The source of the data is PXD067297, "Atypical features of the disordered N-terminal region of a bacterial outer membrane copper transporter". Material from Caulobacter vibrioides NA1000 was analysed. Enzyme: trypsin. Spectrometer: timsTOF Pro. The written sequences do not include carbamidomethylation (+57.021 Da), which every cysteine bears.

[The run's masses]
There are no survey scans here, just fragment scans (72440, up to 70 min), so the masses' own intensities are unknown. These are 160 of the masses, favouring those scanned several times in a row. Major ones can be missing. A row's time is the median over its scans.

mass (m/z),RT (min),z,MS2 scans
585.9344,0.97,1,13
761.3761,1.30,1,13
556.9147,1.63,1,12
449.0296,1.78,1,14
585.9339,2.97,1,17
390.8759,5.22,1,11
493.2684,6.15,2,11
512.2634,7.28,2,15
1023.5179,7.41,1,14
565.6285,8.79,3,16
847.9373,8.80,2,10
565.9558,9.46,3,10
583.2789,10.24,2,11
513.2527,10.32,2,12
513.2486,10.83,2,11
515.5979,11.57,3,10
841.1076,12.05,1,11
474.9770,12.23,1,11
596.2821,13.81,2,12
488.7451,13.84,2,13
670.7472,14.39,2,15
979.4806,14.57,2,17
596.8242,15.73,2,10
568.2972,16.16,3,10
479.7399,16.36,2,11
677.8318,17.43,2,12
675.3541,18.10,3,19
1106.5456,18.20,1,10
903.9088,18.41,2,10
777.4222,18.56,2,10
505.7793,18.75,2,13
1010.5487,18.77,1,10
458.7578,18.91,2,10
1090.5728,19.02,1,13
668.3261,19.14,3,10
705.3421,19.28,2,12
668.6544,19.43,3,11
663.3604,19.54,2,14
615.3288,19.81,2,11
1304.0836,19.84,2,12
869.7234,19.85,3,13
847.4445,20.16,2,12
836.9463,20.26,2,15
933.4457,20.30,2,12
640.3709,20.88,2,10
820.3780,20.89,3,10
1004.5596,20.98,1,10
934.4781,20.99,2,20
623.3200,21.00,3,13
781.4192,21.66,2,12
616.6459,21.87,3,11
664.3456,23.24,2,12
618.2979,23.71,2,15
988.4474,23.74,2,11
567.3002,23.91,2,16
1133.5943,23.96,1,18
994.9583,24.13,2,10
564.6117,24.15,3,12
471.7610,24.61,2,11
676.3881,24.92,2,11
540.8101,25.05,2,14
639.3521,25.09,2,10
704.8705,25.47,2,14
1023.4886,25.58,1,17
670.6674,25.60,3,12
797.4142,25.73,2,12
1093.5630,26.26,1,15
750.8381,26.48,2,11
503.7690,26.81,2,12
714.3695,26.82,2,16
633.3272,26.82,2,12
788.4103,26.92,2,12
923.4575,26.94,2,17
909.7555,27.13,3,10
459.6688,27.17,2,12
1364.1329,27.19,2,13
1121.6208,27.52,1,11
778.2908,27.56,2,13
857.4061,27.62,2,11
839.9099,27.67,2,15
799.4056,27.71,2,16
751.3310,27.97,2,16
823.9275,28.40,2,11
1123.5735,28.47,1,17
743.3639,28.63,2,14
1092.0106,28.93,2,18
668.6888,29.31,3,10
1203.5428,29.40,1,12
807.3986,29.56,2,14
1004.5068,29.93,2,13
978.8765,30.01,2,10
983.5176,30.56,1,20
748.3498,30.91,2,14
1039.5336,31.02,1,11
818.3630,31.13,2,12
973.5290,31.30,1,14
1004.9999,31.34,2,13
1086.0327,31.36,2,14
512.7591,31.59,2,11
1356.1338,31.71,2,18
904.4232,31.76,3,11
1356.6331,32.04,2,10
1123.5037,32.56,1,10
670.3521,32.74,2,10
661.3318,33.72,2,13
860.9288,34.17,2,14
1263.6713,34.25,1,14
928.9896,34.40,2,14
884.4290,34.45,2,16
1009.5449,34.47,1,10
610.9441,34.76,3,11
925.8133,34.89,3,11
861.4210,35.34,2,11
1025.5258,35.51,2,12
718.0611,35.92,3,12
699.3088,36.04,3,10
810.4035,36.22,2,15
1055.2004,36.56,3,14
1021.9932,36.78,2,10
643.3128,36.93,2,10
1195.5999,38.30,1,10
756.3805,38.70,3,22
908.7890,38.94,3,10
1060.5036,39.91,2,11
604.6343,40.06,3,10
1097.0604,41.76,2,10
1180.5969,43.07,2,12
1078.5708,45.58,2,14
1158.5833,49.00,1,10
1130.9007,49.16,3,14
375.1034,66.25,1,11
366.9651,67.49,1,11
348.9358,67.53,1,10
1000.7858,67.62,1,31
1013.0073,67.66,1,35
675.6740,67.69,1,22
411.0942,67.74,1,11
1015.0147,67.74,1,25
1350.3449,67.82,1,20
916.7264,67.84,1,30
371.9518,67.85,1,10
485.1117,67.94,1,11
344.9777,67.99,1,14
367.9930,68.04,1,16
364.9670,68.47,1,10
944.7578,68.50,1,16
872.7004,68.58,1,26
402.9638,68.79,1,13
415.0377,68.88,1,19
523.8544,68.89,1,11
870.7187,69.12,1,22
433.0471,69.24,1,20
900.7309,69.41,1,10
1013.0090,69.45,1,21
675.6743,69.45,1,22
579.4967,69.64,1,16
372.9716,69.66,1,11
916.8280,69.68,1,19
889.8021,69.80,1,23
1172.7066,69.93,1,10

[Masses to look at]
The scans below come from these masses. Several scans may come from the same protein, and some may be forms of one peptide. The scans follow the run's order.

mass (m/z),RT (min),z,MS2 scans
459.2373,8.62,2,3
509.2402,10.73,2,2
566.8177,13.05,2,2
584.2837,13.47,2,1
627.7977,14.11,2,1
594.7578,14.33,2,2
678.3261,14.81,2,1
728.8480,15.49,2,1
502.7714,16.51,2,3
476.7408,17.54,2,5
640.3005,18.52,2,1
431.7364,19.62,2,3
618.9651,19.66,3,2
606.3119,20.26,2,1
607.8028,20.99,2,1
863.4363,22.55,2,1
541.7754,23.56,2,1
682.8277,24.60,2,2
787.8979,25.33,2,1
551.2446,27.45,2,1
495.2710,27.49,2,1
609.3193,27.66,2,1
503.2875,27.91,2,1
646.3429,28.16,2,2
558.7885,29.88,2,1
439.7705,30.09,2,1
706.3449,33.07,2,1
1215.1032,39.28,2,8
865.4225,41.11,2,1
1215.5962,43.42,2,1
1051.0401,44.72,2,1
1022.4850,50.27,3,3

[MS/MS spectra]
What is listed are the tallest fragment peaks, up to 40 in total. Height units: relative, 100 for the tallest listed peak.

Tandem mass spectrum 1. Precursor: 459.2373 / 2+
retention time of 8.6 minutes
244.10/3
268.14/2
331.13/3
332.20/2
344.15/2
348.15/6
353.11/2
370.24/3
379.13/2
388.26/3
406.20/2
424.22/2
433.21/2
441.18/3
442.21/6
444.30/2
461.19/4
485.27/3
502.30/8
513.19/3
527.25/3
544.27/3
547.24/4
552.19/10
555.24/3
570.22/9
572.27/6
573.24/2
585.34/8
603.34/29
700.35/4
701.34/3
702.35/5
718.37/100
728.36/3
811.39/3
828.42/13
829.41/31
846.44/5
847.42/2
Rank 1: AQDTNQLK (very high)
Source protein: TonB-dependent receptor (CCNA_03248, A0A0H3CB68)
Matched peaks: 388.26 y3; 502.30 y4; 603.34 y5; 718.37 y6; 370.24 y3-H2O; 485.27 y4-NH3; 585.34 y5-H2O; 700.35 y6-H2O; 701.34 y6-NH3; 828.42 y7-H2O; 829.41 y7-NH3; 513.19 b5-NH3; 331.13 int. DTN

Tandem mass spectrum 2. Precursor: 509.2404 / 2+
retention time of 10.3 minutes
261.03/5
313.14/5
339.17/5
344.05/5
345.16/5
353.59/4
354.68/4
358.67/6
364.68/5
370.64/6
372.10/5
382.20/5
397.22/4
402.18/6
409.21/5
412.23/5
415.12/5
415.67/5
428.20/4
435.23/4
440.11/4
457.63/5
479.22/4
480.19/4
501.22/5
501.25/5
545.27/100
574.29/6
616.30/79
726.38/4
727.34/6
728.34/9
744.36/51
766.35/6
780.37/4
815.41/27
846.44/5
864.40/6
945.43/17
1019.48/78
Rank 1: AMAQAPSGER (high)
Source protein: Oxidoreductase (CCNA_01834, A0A0H3C977)
Matched peaks: 545.27 y5; 616.30 y6; 744.36 y7; 815.41 y8; 402.18 b4; 727.34 y7-NH3

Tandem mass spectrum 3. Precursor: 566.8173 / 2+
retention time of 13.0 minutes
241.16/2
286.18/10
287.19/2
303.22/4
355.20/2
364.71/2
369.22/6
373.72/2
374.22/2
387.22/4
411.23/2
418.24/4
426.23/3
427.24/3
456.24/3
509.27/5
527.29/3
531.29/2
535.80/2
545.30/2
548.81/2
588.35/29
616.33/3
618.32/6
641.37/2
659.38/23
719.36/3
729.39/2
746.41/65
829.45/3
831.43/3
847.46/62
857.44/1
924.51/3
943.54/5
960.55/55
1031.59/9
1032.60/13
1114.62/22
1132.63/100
Rank 1: TALTSAAVDRK (very high)
Source protein: Signal peptide peptidase A (sppA, A0A0H3C8B4)
Matched peaks: 303.22 y2; 418.24 y3; 588.35 y5; 659.38 y6; 746.41 y7; 373.72 y7^2; 847.46 y8; 960.55 y9; 1031.59 y10; 286.18 b3; 387.22 b4; 545.30 b6; 616.33 b7; 641.37 y6-H2O; 729.39 y7-NH3; 364.71 y7-H2O^2; 829.45 y8-H2O; 369.22 b4-H2O; 456.24 b5-H2O; 527.29 b6-H2O; 1132.63 p

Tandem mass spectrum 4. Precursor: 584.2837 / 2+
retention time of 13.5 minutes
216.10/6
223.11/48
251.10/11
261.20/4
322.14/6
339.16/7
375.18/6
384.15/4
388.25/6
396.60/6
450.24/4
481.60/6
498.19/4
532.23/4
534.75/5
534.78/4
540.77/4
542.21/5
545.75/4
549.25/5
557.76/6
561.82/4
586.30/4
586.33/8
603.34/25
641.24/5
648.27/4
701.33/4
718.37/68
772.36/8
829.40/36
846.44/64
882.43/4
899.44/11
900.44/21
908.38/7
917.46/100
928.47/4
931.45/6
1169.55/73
Compared with scan 1, the neutral mass is about 250.09 Da heavier. The peaks in common include scan 1's y3, y5 and y6.
Rank 1: SYAQDTNQLK (very high)
Source protein: TonB-dependent receptor (CCNA_03248, A0A0H3CB68)
Matched peaks: 388.25 y3; 603.34 y5; 718.37 y6; 846.44 y7; 917.46 y8; 540.77 y9^2; 251.10 b2; 322.14 b3; 908.38 b8; 829.40 y7-NH3; 900.44 y8-NH3; 223.11 a2

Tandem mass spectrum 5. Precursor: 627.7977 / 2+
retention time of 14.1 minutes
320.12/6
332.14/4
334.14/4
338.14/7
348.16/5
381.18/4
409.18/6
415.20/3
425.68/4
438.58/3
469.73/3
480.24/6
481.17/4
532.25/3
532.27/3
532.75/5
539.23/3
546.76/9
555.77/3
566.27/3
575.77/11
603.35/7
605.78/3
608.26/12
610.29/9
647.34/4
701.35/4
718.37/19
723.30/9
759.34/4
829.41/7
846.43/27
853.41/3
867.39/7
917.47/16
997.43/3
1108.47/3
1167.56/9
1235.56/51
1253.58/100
Compared with scan 4, this peptide measures about 87.03 Da heavier. The peaks in common include that scan's y5, y6, y7 and y8. Moved by the same mass: scan 4's b2 to 338.14 (b3 here), b3 to 409.18 (b4 here).
Rank 1: SSYAQDTNQLK (very high)
Source protein: TonB-dependent receptor (CCNA_03248, A0A0H3CB68)
Matched peaks: 603.35 y5; 718.37 y6; 846.43 y7; 917.47 y8; 1167.56 y10; 338.14 b3; 409.18 b4; 1108.47 b10; 701.35 y6-NH3; 829.41 y7-NH3; 415.20 y7-NH3^2; 532.25 y9-NH3^2; 575.77 y10-NH3^2; 320.12 b3-H2O; 381.18 a4

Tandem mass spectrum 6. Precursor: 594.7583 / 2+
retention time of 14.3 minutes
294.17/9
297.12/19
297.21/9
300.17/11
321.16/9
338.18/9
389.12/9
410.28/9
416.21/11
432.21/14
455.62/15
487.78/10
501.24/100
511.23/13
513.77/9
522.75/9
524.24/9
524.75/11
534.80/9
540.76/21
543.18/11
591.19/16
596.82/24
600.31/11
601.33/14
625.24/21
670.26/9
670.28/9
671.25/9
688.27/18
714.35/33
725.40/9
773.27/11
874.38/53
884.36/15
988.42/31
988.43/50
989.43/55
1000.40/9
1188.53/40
Rank 1: EANCNVYYR (very high)
Source protein: Glucans biosynthesis glucosyltransferase H (opgH, B8GX72)
Matched peaks: 338.18 y2; 501.24 y3; 600.31 y4; 714.35 y5; 874.38 y6; 988.43 y7; 688.27 b6; 321.16 y2-NH3; 670.26 b6-H2O; 389.12 int. NCN; 989.43 y7 iso1

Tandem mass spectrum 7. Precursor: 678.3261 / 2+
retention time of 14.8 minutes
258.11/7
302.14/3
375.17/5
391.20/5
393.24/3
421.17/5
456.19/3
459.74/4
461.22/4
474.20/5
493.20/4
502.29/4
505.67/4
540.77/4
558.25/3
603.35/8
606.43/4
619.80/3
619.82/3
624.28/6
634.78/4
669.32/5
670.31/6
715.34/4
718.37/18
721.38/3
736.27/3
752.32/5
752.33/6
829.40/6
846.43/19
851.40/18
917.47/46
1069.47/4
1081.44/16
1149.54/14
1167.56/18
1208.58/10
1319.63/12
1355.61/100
Relative to scan 5, the neutral mass is about 101.06 Da heavier. The peaks in common include scan 5's y5, y6, y7, y8 and y10.
Rank 1: TSSYAQDTNQLK (very high)
Source protein: TonB-dependent receptor (CCNA_03248, A0A0H3CB68)
Matched peaks: 502.29 y4; 603.35 y5; 718.37 y6; 846.43 y7; 917.47 y8; 540.77 y9^2; 1167.56 y10; 829.40 y7-NH3; 1149.54 y10-H2O; 258.11 b3-H2O; 421.17 b4-H2O; 736.27 b7-NH3; 669.32 p-H2O^2

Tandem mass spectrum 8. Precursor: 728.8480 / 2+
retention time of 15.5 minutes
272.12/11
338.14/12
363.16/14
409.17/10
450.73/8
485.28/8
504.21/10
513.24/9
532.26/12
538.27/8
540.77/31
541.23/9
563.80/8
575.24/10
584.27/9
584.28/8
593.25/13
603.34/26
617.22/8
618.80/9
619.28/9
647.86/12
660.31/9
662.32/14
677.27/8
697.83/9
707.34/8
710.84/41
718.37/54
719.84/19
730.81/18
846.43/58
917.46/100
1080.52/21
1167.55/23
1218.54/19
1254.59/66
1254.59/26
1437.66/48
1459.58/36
Relative to scan 7, this peptide measures about 101.04 Da heavier. Shared peaks include that scan's y6, y7, y8, y9^2 and y10. Shifted by that mass: scan 7's y4 to 603.34 (y5 here).
Rank 1: TTSSYAQDTNQLK (very high)
Source protein: TonB-dependent receptor (CCNA_03248, A0A0H3CB68)
Matched peaks: 603.34 y5; 718.37 y6; 846.43 y7; 917.46 y8; 1080.52 y9; 540.77 y9^2; 1167.55 y10; 584.28 y10^2; 1254.59 y11; 485.28 y4-NH3; 450.73 y8-NH3^2; 532.26 y9-NH3^2; 618.80 y11-H2O^2; 272.12 b3-H2O; 593.25 b6-H2O; 719.84 p-H2O^2; 363.16 int. YAQ; 409.17 int. SSYA

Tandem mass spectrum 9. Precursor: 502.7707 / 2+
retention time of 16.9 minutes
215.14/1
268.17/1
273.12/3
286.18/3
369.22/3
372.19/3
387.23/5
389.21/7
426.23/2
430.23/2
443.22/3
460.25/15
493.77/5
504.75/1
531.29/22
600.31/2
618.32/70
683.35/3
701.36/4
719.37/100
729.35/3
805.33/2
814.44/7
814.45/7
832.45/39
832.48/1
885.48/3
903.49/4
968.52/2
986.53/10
Relative to scan 3, this peptide measures about 128.09 Da lighter. Recurring here: scan 3's b3 and b4. Shifted by that mass: that scan's y5 to 460.25 (y4 here), y6 to 531.29 (y5 here), y7 to 618.32 (y6 here), y8 to 719.37 (y7 here), y9 to 832.45 (y8 here).
Rank 1: TALTSAAVDR (very high)
Source protein: Signal peptide peptidase A (sppA, A0A0H3C8B4)
Matched peaks: 389.21 y3; 460.25 y4; 531.29 y5; 618.32 y6; 719.37 y7; 832.45 y8; 903.49 y9; 286.18 b3; 387.23 b4; 273.12 y2-NH3; 372.19 y3-NH3; 443.22 y4-NH3; 600.31 y6-H2O; 701.36 y7-H2O; 814.44 y8-H2O; 885.48 y9-H2O; 268.17 b3-H2O; 369.22 b4-H2O; 493.77 p-H2O^2; 215.14 int. LT

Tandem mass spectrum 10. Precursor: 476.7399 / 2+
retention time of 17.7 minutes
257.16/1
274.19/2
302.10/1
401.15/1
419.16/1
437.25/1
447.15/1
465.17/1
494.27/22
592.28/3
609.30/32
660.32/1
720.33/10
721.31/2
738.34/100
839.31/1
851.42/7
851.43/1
Rank 1: TLESEAFR (moderate)
Matched peaks: 609.30 y5; 738.34 y6; 851.42 y7; 592.28 y5-NH3; 720.33 y6-H2O; 721.31 y6-NH3

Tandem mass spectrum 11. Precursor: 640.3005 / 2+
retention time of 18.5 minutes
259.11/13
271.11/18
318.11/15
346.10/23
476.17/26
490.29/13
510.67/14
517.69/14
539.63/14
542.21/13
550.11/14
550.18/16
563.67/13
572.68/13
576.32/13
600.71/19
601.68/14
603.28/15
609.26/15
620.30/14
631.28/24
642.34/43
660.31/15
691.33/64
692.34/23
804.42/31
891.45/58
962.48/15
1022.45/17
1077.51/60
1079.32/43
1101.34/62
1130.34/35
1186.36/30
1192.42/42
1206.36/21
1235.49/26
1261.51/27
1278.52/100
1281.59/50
Rank 1: AMDASIAETGSAR (very high)
Source protein: Glucans biosynthesis glucosyltransferase H (opgH, B8GX72)
Matched peaks: 620.30 y6; 691.33 y7; 804.42 y8; 891.45 y9; 962.48 y10; 1077.51 y11; 318.11 b3; 476.17 b5; 660.31 b7; 603.28 y6-NH3

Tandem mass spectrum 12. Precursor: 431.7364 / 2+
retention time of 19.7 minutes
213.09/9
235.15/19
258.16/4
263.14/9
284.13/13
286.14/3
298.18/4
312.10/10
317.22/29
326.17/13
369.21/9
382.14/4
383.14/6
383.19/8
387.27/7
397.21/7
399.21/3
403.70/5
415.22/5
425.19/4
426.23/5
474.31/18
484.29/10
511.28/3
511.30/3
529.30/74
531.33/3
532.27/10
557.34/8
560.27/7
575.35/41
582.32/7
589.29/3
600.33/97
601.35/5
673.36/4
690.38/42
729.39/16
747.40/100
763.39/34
Rank 1: GYLLKDGP (high)
Source protein: Two-component response regulator (CCNA_01208, A0A0H3C6S3)
Matched peaks: 529.30 y5; 575.35 b5; 690.38 b6; 747.40 b7; 511.28 y5-H2O; 557.34 b5-H2O; 673.36 b6-NH3; 729.39 b7-H2O

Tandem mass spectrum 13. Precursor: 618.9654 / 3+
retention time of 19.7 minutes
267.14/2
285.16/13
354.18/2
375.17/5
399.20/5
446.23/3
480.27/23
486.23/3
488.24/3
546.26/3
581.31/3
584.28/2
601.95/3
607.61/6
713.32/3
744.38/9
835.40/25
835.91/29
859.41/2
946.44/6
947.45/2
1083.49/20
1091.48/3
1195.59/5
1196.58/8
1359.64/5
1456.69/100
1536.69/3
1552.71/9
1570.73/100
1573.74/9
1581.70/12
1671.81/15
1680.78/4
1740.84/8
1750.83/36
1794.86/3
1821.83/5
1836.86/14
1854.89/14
Rank 1: NAVNPYLHSDYTPAHR (very high)
Source protein: Signal peptide peptidase A (sppA, A0A0H3C8B4)
Matched peaks: 480.27 y4; 581.31 y5; 744.38 y6; 859.41 y7; 946.44 y8; 1083.49 y9; 1196.58 y10; 1359.64 y11; 1456.69 y12; 1570.73 y13; 835.40 y14^2; 1740.84 y15; 285.16 b3; 399.20 b4; 1680.78 b15; 1552.71 y13-H2O; 267.14 b3-H2O; 1854.89 p; 375.17 int. NPY; 835.91 y14^2 iso1

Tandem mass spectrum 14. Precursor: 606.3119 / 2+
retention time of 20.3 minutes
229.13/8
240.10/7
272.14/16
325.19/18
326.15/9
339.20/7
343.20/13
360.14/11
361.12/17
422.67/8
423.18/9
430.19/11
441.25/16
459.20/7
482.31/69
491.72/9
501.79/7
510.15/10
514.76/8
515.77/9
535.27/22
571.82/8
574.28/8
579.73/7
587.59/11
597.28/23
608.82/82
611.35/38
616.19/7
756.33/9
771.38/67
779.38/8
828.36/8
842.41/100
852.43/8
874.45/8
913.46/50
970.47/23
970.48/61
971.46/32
Rank 1: AAVGAACEPPIR (very high)
Source protein: Glucans biosynthesis glucosyltransferase H (opgH, B8GX72)
Matched peaks: 482.31 y4; 611.35 y5; 771.38 y6; 842.41 y7; 913.46 y8; 970.48 y9; 535.27 y10^2; 441.25 b6; 360.14 int. GAAC

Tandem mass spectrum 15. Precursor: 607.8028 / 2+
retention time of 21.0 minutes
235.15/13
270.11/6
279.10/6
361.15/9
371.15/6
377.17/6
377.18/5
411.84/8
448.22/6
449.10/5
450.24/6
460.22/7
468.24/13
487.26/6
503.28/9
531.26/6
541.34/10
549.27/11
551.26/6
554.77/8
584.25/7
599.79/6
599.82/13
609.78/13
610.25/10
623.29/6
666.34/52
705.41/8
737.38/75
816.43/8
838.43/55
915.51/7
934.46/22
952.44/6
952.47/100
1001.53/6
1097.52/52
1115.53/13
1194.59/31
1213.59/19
Rank 1: VYNTAYDQLK (very high)
Source protein: TonB-dependent receptor (CCNA_03263, A0A0H3CCQ2)
Matched peaks: 503.28 y4; 666.34 y5; 737.38 y6; 838.43 y7; 952.47 y8; 1115.53 y9; 377.18 b3; 549.27 b5; 934.46 y8-H2O; 1097.52 y9-H2O; 460.22 b4-H2O; 531.26 b5-H2O; 235.15 a2

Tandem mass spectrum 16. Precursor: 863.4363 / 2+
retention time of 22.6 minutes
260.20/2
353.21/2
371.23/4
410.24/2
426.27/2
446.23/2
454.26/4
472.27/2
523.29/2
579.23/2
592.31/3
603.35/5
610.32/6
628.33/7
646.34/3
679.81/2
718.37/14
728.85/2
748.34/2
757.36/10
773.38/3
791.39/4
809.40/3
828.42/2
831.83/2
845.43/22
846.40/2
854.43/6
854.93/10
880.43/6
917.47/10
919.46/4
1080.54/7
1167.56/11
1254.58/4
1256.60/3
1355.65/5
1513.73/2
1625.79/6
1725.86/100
Relative to scan 8, the neutral mass is about 269.18 Da heavier. Recurring here: that scan's y5, y6, y8, y9, y10 and y11.
Rank 1: VIGTTSSYAQDTNQLK (very high)
Source protein: TonB-dependent receptor (CCNA_03248, A0A0H3CB68)
Matched peaks: 260.20 y2; 603.35 y5; 718.37 y6; 917.47 y8; 1080.54 y9; 1167.56 y10; 1254.58 y11; 1355.65 y12; 728.85 y13^2; 1513.73 y14; 757.36 y14^2; 371.23 b4; 472.27 b5; 646.34 b7; 809.40 b8; 880.43 b9; 828.42 y7-H2O; 353.21 b4-H2O; 454.26 b5-H2O; 628.33 b7-H2O; 791.39 b8-H2O; 854.43 p-H2O^2; 854.93 p-NH3^2; 1725.86 p

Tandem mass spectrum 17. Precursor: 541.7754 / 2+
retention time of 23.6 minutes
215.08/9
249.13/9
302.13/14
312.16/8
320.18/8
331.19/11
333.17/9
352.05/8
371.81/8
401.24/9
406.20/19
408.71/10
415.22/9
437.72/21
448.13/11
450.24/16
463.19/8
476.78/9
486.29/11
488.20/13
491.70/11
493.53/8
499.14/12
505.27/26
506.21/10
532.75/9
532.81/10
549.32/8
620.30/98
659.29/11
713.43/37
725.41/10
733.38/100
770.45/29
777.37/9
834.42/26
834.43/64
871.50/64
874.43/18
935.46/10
Rank 1: FTTIDVSSGR (very high)
Source protein: TonB-dependent receptor (CCNA_03263, A0A0H3CCQ2)
Matched peaks: 406.20 y4; 505.27 y5; 620.30 y6; 733.38 y7; 834.43 y8; 935.46 y9; 249.13 b2; 408.71 y8-H2O^2; 302.13 int. DVS; 415.22 int. IDVS

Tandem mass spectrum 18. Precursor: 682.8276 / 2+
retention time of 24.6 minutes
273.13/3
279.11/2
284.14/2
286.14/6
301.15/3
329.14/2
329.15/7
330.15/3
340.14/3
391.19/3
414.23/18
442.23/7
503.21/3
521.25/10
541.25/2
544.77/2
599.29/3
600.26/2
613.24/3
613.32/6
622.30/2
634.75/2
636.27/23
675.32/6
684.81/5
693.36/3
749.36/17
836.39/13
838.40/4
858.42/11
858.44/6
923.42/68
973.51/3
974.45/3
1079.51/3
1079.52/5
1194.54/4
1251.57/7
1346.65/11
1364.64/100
Rank 1: IGDGVSSIDTMNR (very high)
Source protein: TonB-dependent receptor (CCNA_03263, A0A0H3CCQ2)
Matched peaks: 521.25 y4; 636.27 y5; 749.36 y6; 836.39 y7; 923.42 y8; 1079.51 y10; 1194.54 y11; 1251.57 y12; 286.14 b3; 442.23 b5; 414.23 a5; 1364.64 p

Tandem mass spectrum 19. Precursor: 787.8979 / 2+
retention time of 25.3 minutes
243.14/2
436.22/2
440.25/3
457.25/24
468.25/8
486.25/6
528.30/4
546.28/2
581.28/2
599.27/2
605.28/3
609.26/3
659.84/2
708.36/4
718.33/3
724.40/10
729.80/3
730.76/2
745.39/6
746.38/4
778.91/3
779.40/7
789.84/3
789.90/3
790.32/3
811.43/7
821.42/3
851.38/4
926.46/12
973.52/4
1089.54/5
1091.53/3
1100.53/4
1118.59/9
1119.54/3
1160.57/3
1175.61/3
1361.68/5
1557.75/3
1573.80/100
Rank 1: ELTAAYDSPVAPGQR (very high)
Source protein: PiuB-family transmembrane transporter (CCNA_03022, A0A0H3CDQ3)
Matched peaks: 457.25 y4; 528.30 y5; 724.40 y7; 811.43 y8; 926.46 y9; 1089.54 y10; 1160.57 y11; 486.25 b5; 851.38 b8; 468.25 b5-H2O; 1100.53 b11-H2O

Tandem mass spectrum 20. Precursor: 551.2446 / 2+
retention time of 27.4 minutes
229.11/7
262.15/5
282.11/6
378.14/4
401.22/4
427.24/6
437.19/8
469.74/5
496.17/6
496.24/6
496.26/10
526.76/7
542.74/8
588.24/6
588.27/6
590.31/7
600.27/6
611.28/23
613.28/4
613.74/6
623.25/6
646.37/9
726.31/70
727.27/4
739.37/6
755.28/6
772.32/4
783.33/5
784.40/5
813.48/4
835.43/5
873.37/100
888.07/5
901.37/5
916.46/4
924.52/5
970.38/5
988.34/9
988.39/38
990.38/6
Rank 1: LDFDDYASR (moderate); alternatively IDFDDYASR (very low)
Source protein: Signal peptide peptidase A (sppA, A0A0H3C8B4)
Matched peaks (top candidate): 262.15 y2; 496.26 y4; 611.28 y5; 726.31 y6; 873.37 y7; 437.19 y7^2; 988.39 y8; 970.38 y8-H2O; 588.24 b5-H2O; 542.74 p-NH3^2

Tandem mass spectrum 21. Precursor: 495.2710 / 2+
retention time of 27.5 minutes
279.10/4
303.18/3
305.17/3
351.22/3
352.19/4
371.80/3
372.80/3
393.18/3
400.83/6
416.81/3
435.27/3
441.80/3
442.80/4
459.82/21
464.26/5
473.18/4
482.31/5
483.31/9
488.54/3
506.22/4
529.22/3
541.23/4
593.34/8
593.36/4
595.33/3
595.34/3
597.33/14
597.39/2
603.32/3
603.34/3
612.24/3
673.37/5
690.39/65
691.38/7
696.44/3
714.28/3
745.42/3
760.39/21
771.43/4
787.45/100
Rank 1: TTPPSALFR (high)
Source protein: Oxidoreductase (CCNA_01834, A0A0H3C977)
Matched peaks: 435.27 y3; 593.34 y5; 690.39 y6; 787.45 y7; 305.17 y2-NH3; 673.37 y6-NH3
Another precursor seems to contribute: NLYDLPPR [z=2] - 482.31 y4; 506.22 b4; 597.33 y5; 760.39 y6

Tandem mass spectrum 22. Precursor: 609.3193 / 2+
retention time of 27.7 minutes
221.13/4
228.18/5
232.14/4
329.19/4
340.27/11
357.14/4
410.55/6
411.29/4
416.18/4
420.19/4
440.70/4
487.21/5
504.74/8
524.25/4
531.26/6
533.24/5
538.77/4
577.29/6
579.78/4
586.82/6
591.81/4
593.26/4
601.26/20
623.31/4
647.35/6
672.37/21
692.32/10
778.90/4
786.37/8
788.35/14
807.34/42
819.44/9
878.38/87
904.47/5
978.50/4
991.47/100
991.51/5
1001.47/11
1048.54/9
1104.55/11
Rank 1: ILIADDDSSIR (very high)
Source protein: DNA-binding transcriptional regulator NtrC (ntrC, A0A0H3C8A1)
Matched peaks: 577.29 y5; 692.32 y6; 807.34 y7; 878.38 y8; 991.47 y9; 1104.55 y10; 340.27 b3; 411.29 b4

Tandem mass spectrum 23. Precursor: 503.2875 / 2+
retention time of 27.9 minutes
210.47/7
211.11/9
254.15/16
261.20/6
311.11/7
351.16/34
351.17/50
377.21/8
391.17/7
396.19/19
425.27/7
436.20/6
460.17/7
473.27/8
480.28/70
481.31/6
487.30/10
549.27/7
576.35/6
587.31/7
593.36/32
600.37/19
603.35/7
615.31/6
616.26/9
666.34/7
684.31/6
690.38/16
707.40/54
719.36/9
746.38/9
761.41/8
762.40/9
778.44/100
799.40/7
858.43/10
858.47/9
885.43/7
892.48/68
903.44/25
Rank 1: LNANIGYLK (very high)
Source protein: TonB-dependent receptor (CCNA_03263, A0A0H3CCQ2)
Matched peaks: 480.28 y4; 593.36 y5; 707.40 y6; 778.44 y7; 892.48 y8; 746.38 b7; 690.38 y6-NH3; 761.41 y7-NH3; 396.19 b4-NH3

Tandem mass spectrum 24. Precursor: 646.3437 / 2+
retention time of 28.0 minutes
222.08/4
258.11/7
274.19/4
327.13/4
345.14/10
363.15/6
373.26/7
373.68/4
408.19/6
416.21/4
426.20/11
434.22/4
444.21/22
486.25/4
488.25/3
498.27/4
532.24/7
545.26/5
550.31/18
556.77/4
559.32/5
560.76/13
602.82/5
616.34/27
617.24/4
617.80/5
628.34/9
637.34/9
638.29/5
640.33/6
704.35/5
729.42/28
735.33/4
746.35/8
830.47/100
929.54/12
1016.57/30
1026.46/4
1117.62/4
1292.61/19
Rank 1: SSTSVTLDQVVR (very high)
Source protein: Glucans biosynthesis glucosyltransferase H (opgH, B8GX72)
Matched peaks: 274.19 y2; 373.26 y3; 616.34 y5; 729.42 y6; 830.47 y7; 929.54 y8; 1016.57 y9; 1117.62 y10; 559.32 y10^2; 602.82 y11^2; 363.15 b4; 550.31 y10-H2O^2; 258.11 b3-H2O; 345.14 b4-H2O; 444.21 b5-H2O; 545.26 b6-H2O; 637.34 p-H2O^2

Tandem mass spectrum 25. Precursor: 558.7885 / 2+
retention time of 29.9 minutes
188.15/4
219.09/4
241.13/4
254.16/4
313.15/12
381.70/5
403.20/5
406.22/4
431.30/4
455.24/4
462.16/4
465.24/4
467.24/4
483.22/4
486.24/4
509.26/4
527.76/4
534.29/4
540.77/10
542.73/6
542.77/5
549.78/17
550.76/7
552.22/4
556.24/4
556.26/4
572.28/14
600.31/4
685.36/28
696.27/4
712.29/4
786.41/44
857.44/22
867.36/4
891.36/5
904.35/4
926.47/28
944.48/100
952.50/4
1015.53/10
Rank 1: TASATLRYSF (very high)
Source protein: TonB-dependent receptor (CCNA_03248, A0A0H3CB68)
Matched peaks: 572.28 y4; 685.36 y5; 786.41 y6; 857.44 y7; 944.48 y8; 1015.53 y9; 926.47 y8-H2O; 313.15 b4-H2O; 467.24 b9-H2O^2; 549.78 p-H2O^2

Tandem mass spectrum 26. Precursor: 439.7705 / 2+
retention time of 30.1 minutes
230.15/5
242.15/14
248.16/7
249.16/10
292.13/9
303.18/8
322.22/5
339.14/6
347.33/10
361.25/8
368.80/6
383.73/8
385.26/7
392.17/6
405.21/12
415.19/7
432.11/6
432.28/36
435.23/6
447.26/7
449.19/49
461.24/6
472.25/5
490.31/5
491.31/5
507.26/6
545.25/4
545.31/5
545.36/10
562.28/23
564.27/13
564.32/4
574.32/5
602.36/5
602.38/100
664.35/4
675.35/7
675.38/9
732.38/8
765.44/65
Rank 1: LYGIAITK (very high)
Source protein: TonB-dependent receptor (CCNA_03263, A0A0H3CCQ2)
Matched peaks: 248.16 y2; 361.25 y3; 432.28 y4; 545.36 y5; 602.38 y6; 765.44 y7; 447.26 b4; 230.15 y2-H2O; 249.16 a2; 405.21 int. YGIA

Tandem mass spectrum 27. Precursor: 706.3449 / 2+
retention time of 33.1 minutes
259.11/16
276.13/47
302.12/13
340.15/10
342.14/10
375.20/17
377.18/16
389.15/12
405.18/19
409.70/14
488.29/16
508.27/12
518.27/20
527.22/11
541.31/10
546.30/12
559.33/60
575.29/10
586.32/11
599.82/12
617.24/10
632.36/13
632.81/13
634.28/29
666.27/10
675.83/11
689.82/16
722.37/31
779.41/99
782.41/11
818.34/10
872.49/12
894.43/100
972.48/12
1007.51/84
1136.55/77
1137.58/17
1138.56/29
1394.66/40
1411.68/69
Rank 1: FQELDGYALEAR (very high)
Source protein: Probable ATP-binding protein YbiT (CCNA_01050, A0A0H3C5C8)
Matched peaks: 375.20 y3; 488.29 y4; 559.33 y5; 722.37 y6; 779.41 y7; 894.43 y8; 1007.51 y9; 1136.55 y10; 632.81 y11^2; 276.13 b2; 405.18 b3; 518.27 b4; 541.31 y5-H2O; 259.11 b2-NH3; 377.18 a3

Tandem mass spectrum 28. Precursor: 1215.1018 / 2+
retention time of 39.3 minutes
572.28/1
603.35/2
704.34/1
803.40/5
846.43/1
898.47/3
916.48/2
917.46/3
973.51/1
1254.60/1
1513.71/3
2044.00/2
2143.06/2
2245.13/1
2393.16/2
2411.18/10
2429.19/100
Relative to scan 16, the neutral mass is about 703.33 Da heavier. Recurring here: that scan's y5, y8, y11 and y14.
Rank 1: NATVGFNVIGTTSSYAQDTNQLK (high)
Source protein: TonB-dependent receptor (CCNA_03248, A0A0H3CB68)
Matched peaks: 603.35 y5; 846.43 y7; 917.46 y8; 1254.60 y11; 1513.71 y14; 2044.00 y19; 2143.06 y20; 704.34 b7; 803.40 b8; 916.48 b9; 973.51 b10; 572.28 b6-H2O; 898.47 b9-H2O; 2429.19 p

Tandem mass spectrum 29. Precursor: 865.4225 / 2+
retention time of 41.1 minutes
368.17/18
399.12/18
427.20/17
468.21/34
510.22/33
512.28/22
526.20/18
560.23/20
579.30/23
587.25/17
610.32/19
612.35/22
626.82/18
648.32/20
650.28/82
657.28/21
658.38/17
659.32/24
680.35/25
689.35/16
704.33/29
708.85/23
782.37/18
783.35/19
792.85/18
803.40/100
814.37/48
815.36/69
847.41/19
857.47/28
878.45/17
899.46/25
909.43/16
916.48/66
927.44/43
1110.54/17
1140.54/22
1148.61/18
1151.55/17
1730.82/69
Compared with scan 28, the neutral mass is about 699.36 Da lighter. Shared peaks include that scan's b7, b8 and b9. Moved by the same mass: that scan's y14 to 814.37 (y8 here).
Rank 1: NATVGFNVIGTTSSYAQ (high)
Source protein: TonB-dependent receptor (CCNA_03248, A0A0H3CB68)
Matched peaks: 468.21 y4; 814.37 y8; 927.44 y9; 1140.54 y11; 704.33 b7; 803.40 b8; 916.48 b9; 909.43 y9-H2O; 899.46 b9-NH3

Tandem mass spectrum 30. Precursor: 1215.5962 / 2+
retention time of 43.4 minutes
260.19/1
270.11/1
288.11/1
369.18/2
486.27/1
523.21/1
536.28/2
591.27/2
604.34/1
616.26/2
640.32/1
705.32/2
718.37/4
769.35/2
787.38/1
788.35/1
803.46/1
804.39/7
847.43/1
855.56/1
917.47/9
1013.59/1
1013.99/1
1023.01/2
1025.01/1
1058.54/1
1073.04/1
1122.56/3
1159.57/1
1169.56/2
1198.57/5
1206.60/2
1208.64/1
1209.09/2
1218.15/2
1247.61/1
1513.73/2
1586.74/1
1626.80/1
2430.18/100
Against scan 28, this peptide measures about 0.99 Da heavier. Moved by the same mass: that scan's b7 to 705.32, b8 to 804.39, b9 to 917.47.
Rank 1: N[+0.9840]ATVGFNVIGTTSSYAQDTNQLK (high)
Source protein: TonB-dependent receptor (CCNA_03248, A0A0H3CB68)
Matched peaks: 260.19 y2; 718.37 y6; 1626.80 y15; 1122.56 y21^2; 288.11 b3; 591.27 b6; 705.32 b7; 804.39 b8; 917.47 b9; 1513.73 b15; 1013.99 y19-NH3^2; 270.11 b3-H2O; 369.18 b4-H2O; 1159.57 b12-NH3; 1206.60 p-H2O^2; 2430.18 p

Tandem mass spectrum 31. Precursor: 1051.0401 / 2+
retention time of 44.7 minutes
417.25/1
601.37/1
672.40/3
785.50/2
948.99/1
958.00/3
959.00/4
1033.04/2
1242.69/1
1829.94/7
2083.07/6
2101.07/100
Rank 1: VSSPGGSDTASEQILAALQAAK (high)
Source protein: Signal peptide peptidase A (sppA, A0A0H3C8B4)
Matched peaks: 417.25 y4; 601.37 y6; 672.40 y7; 785.50 y8; 1242.69 y12; 958.00 y20^2; 948.99 y20-H2O^2; 2101.07 p

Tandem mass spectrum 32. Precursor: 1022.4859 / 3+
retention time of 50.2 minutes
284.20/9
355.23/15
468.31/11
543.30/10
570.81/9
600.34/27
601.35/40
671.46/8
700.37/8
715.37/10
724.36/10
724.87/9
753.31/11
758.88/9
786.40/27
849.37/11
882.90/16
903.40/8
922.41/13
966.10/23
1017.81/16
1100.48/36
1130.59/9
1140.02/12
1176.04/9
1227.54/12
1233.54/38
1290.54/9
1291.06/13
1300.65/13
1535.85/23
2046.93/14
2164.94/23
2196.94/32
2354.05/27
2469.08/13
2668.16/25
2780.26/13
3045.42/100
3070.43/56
Rank 1: WVTDGEGDLVVTDVMM[+15.9949]PDENVFDVLPR with an M+1 precursor (low); alternatively WVTDGEGDLVVTDVM[+15.9949]MPDENVFDVLPR with an M+1 precursor (very low)
Source protein: DNA-binding transcriptional regulator NtrC (ntrC, A0A0H3C8A1), if the peptide is right
Matched peaks (top candidate): 1300.65 y11; 724.36 y12^2

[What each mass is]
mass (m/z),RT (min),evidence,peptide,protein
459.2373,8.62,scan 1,AQDTNQLK,TonB-dependent receptor (A0A0H3CB68)
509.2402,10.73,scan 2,AMAQAPSGER,Oxidoreductase (A0A0H3C977)
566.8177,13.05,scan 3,TALTSAAVDRK,sppA
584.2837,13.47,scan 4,SYAQDTNQLK,TonB-dependent receptor (A0A0H3CB68)
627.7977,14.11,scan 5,SSYAQDTNQLK,TonB-dependent receptor (A0A0H3CB68)
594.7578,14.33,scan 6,EANCNVYYR,opgH
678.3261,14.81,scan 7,TSSYAQDTNQLK,TonB-dependent receptor (A0A0H3CB68)
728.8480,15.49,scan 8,TTSSYAQDTNQLK,TonB-dependent receptor (A0A0H3CB68)
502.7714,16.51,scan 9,TALTSAAVDR,sppA
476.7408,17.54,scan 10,TLESEAFR (uncertain),-
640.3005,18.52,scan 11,AMDASIAETGSAR,opgH
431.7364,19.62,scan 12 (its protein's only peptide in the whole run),GYLLKDGP,Two-component response regulator (A0A0H3C6S3) (rests on one peptide)
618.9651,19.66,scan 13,NAVNPYLHSDYTPAHR,sppA
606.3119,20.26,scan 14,AAVGAACEPPIR,opgH
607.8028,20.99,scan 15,VYNTAYDQLK,TonB-dependent receptor (A0A0H3CCQ2)
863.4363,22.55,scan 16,VIGTTSSYAQDTNQLK,TonB-dependent receptor (A0A0H3CB68)
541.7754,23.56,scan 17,FTTIDVSSGR,TonB-dependent receptor (A0A0H3CCQ2)
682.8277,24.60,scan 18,IGDGVSSIDTMNR,TonB-dependent receptor (A0A0H3CCQ2)
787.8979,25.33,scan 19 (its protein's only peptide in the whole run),ELTAAYDSPVAPGQR,PiuB-family transmembrane transporter (A0A0H3CDQ3) (rests on one peptide)
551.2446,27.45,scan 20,LDFDDYASR (I or L uncertain),sppA
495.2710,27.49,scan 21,TTPPSALFR,Oxidoreductase (A0A0H3C977)
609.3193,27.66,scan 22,ILIADDDSSIR,ntrC
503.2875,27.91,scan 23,LNANIGYLK,TonB-dependent receptor (A0A0H3CCQ2)
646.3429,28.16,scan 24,SSTSVTLDQVVR,opgH
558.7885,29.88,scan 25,TASATLRYSF,TonB-dependent receptor (A0A0H3CB68)
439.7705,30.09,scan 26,LYGIAITK,TonB-dependent receptor (A0A0H3CCQ2)
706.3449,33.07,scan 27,FQELDGYALEAR,Probable ATP-binding protein YbiT (A0A0H3C5C8)
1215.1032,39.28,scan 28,NATVGFNVIGTTSSYAQDTNQLK,TonB-dependent receptor (A0A0H3CB68)
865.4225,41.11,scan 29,NATVGFNVIGTTSSYAQ,TonB-dependent receptor (A0A0H3CB68)
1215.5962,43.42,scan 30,N[+0.9840]ATVGFNVIGTTSSYAQDTNQLK,TonB-dependent receptor (A0A0H3CB68)
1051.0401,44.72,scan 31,VSSPGGSDTASEQILAALQAAK,sppA
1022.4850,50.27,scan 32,WVTDGEGDLVVTDVMM[+15.9949]PDENVFDVLPR with an M+1 precursor (uncertain),"ntrC, if the peptide is right"

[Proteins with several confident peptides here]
- Scans 1, 4, 5, 7, 8, 16, 25, 28, 29 and 30: 9 peptides of TonB-dependent receptor (CCNA_03248, A0A0H3CB68). These scans cover residues 749-771 and 828-837 of its 837 residues.
- Scans 2 and 21: 2 peptides of Oxidoreductase (CCNA_01834, A0A0H3C977). These scans cover residues 93-102 and 379-387 of its 840 residues.
- Scans 3, 9, 13, 20 and 31: 5 peptides of Signal peptide peptidase A (sppA, A0A0H3C8B4). These scans cover residues 190-205, 218-228, 278-286 and 349-370 of its 594 residues.
- Scans 6, 11, 14 and 24: 4 peptides of Glucans biosynthesis glucosyltransferase H (opgH, B8GX72). These scans cover residues 12-23, 165-177, 206-214 and 633-644 of its 663 residues.
- Scans 15, 17, 18, 23 and 26: 5 peptides of TonB-dependent receptor (CCNA_03263, A0A0H3CCQ2). These scans cover residues 416-425, 698-706, 709-721, 863-872 and 928-935 of its 937 residues.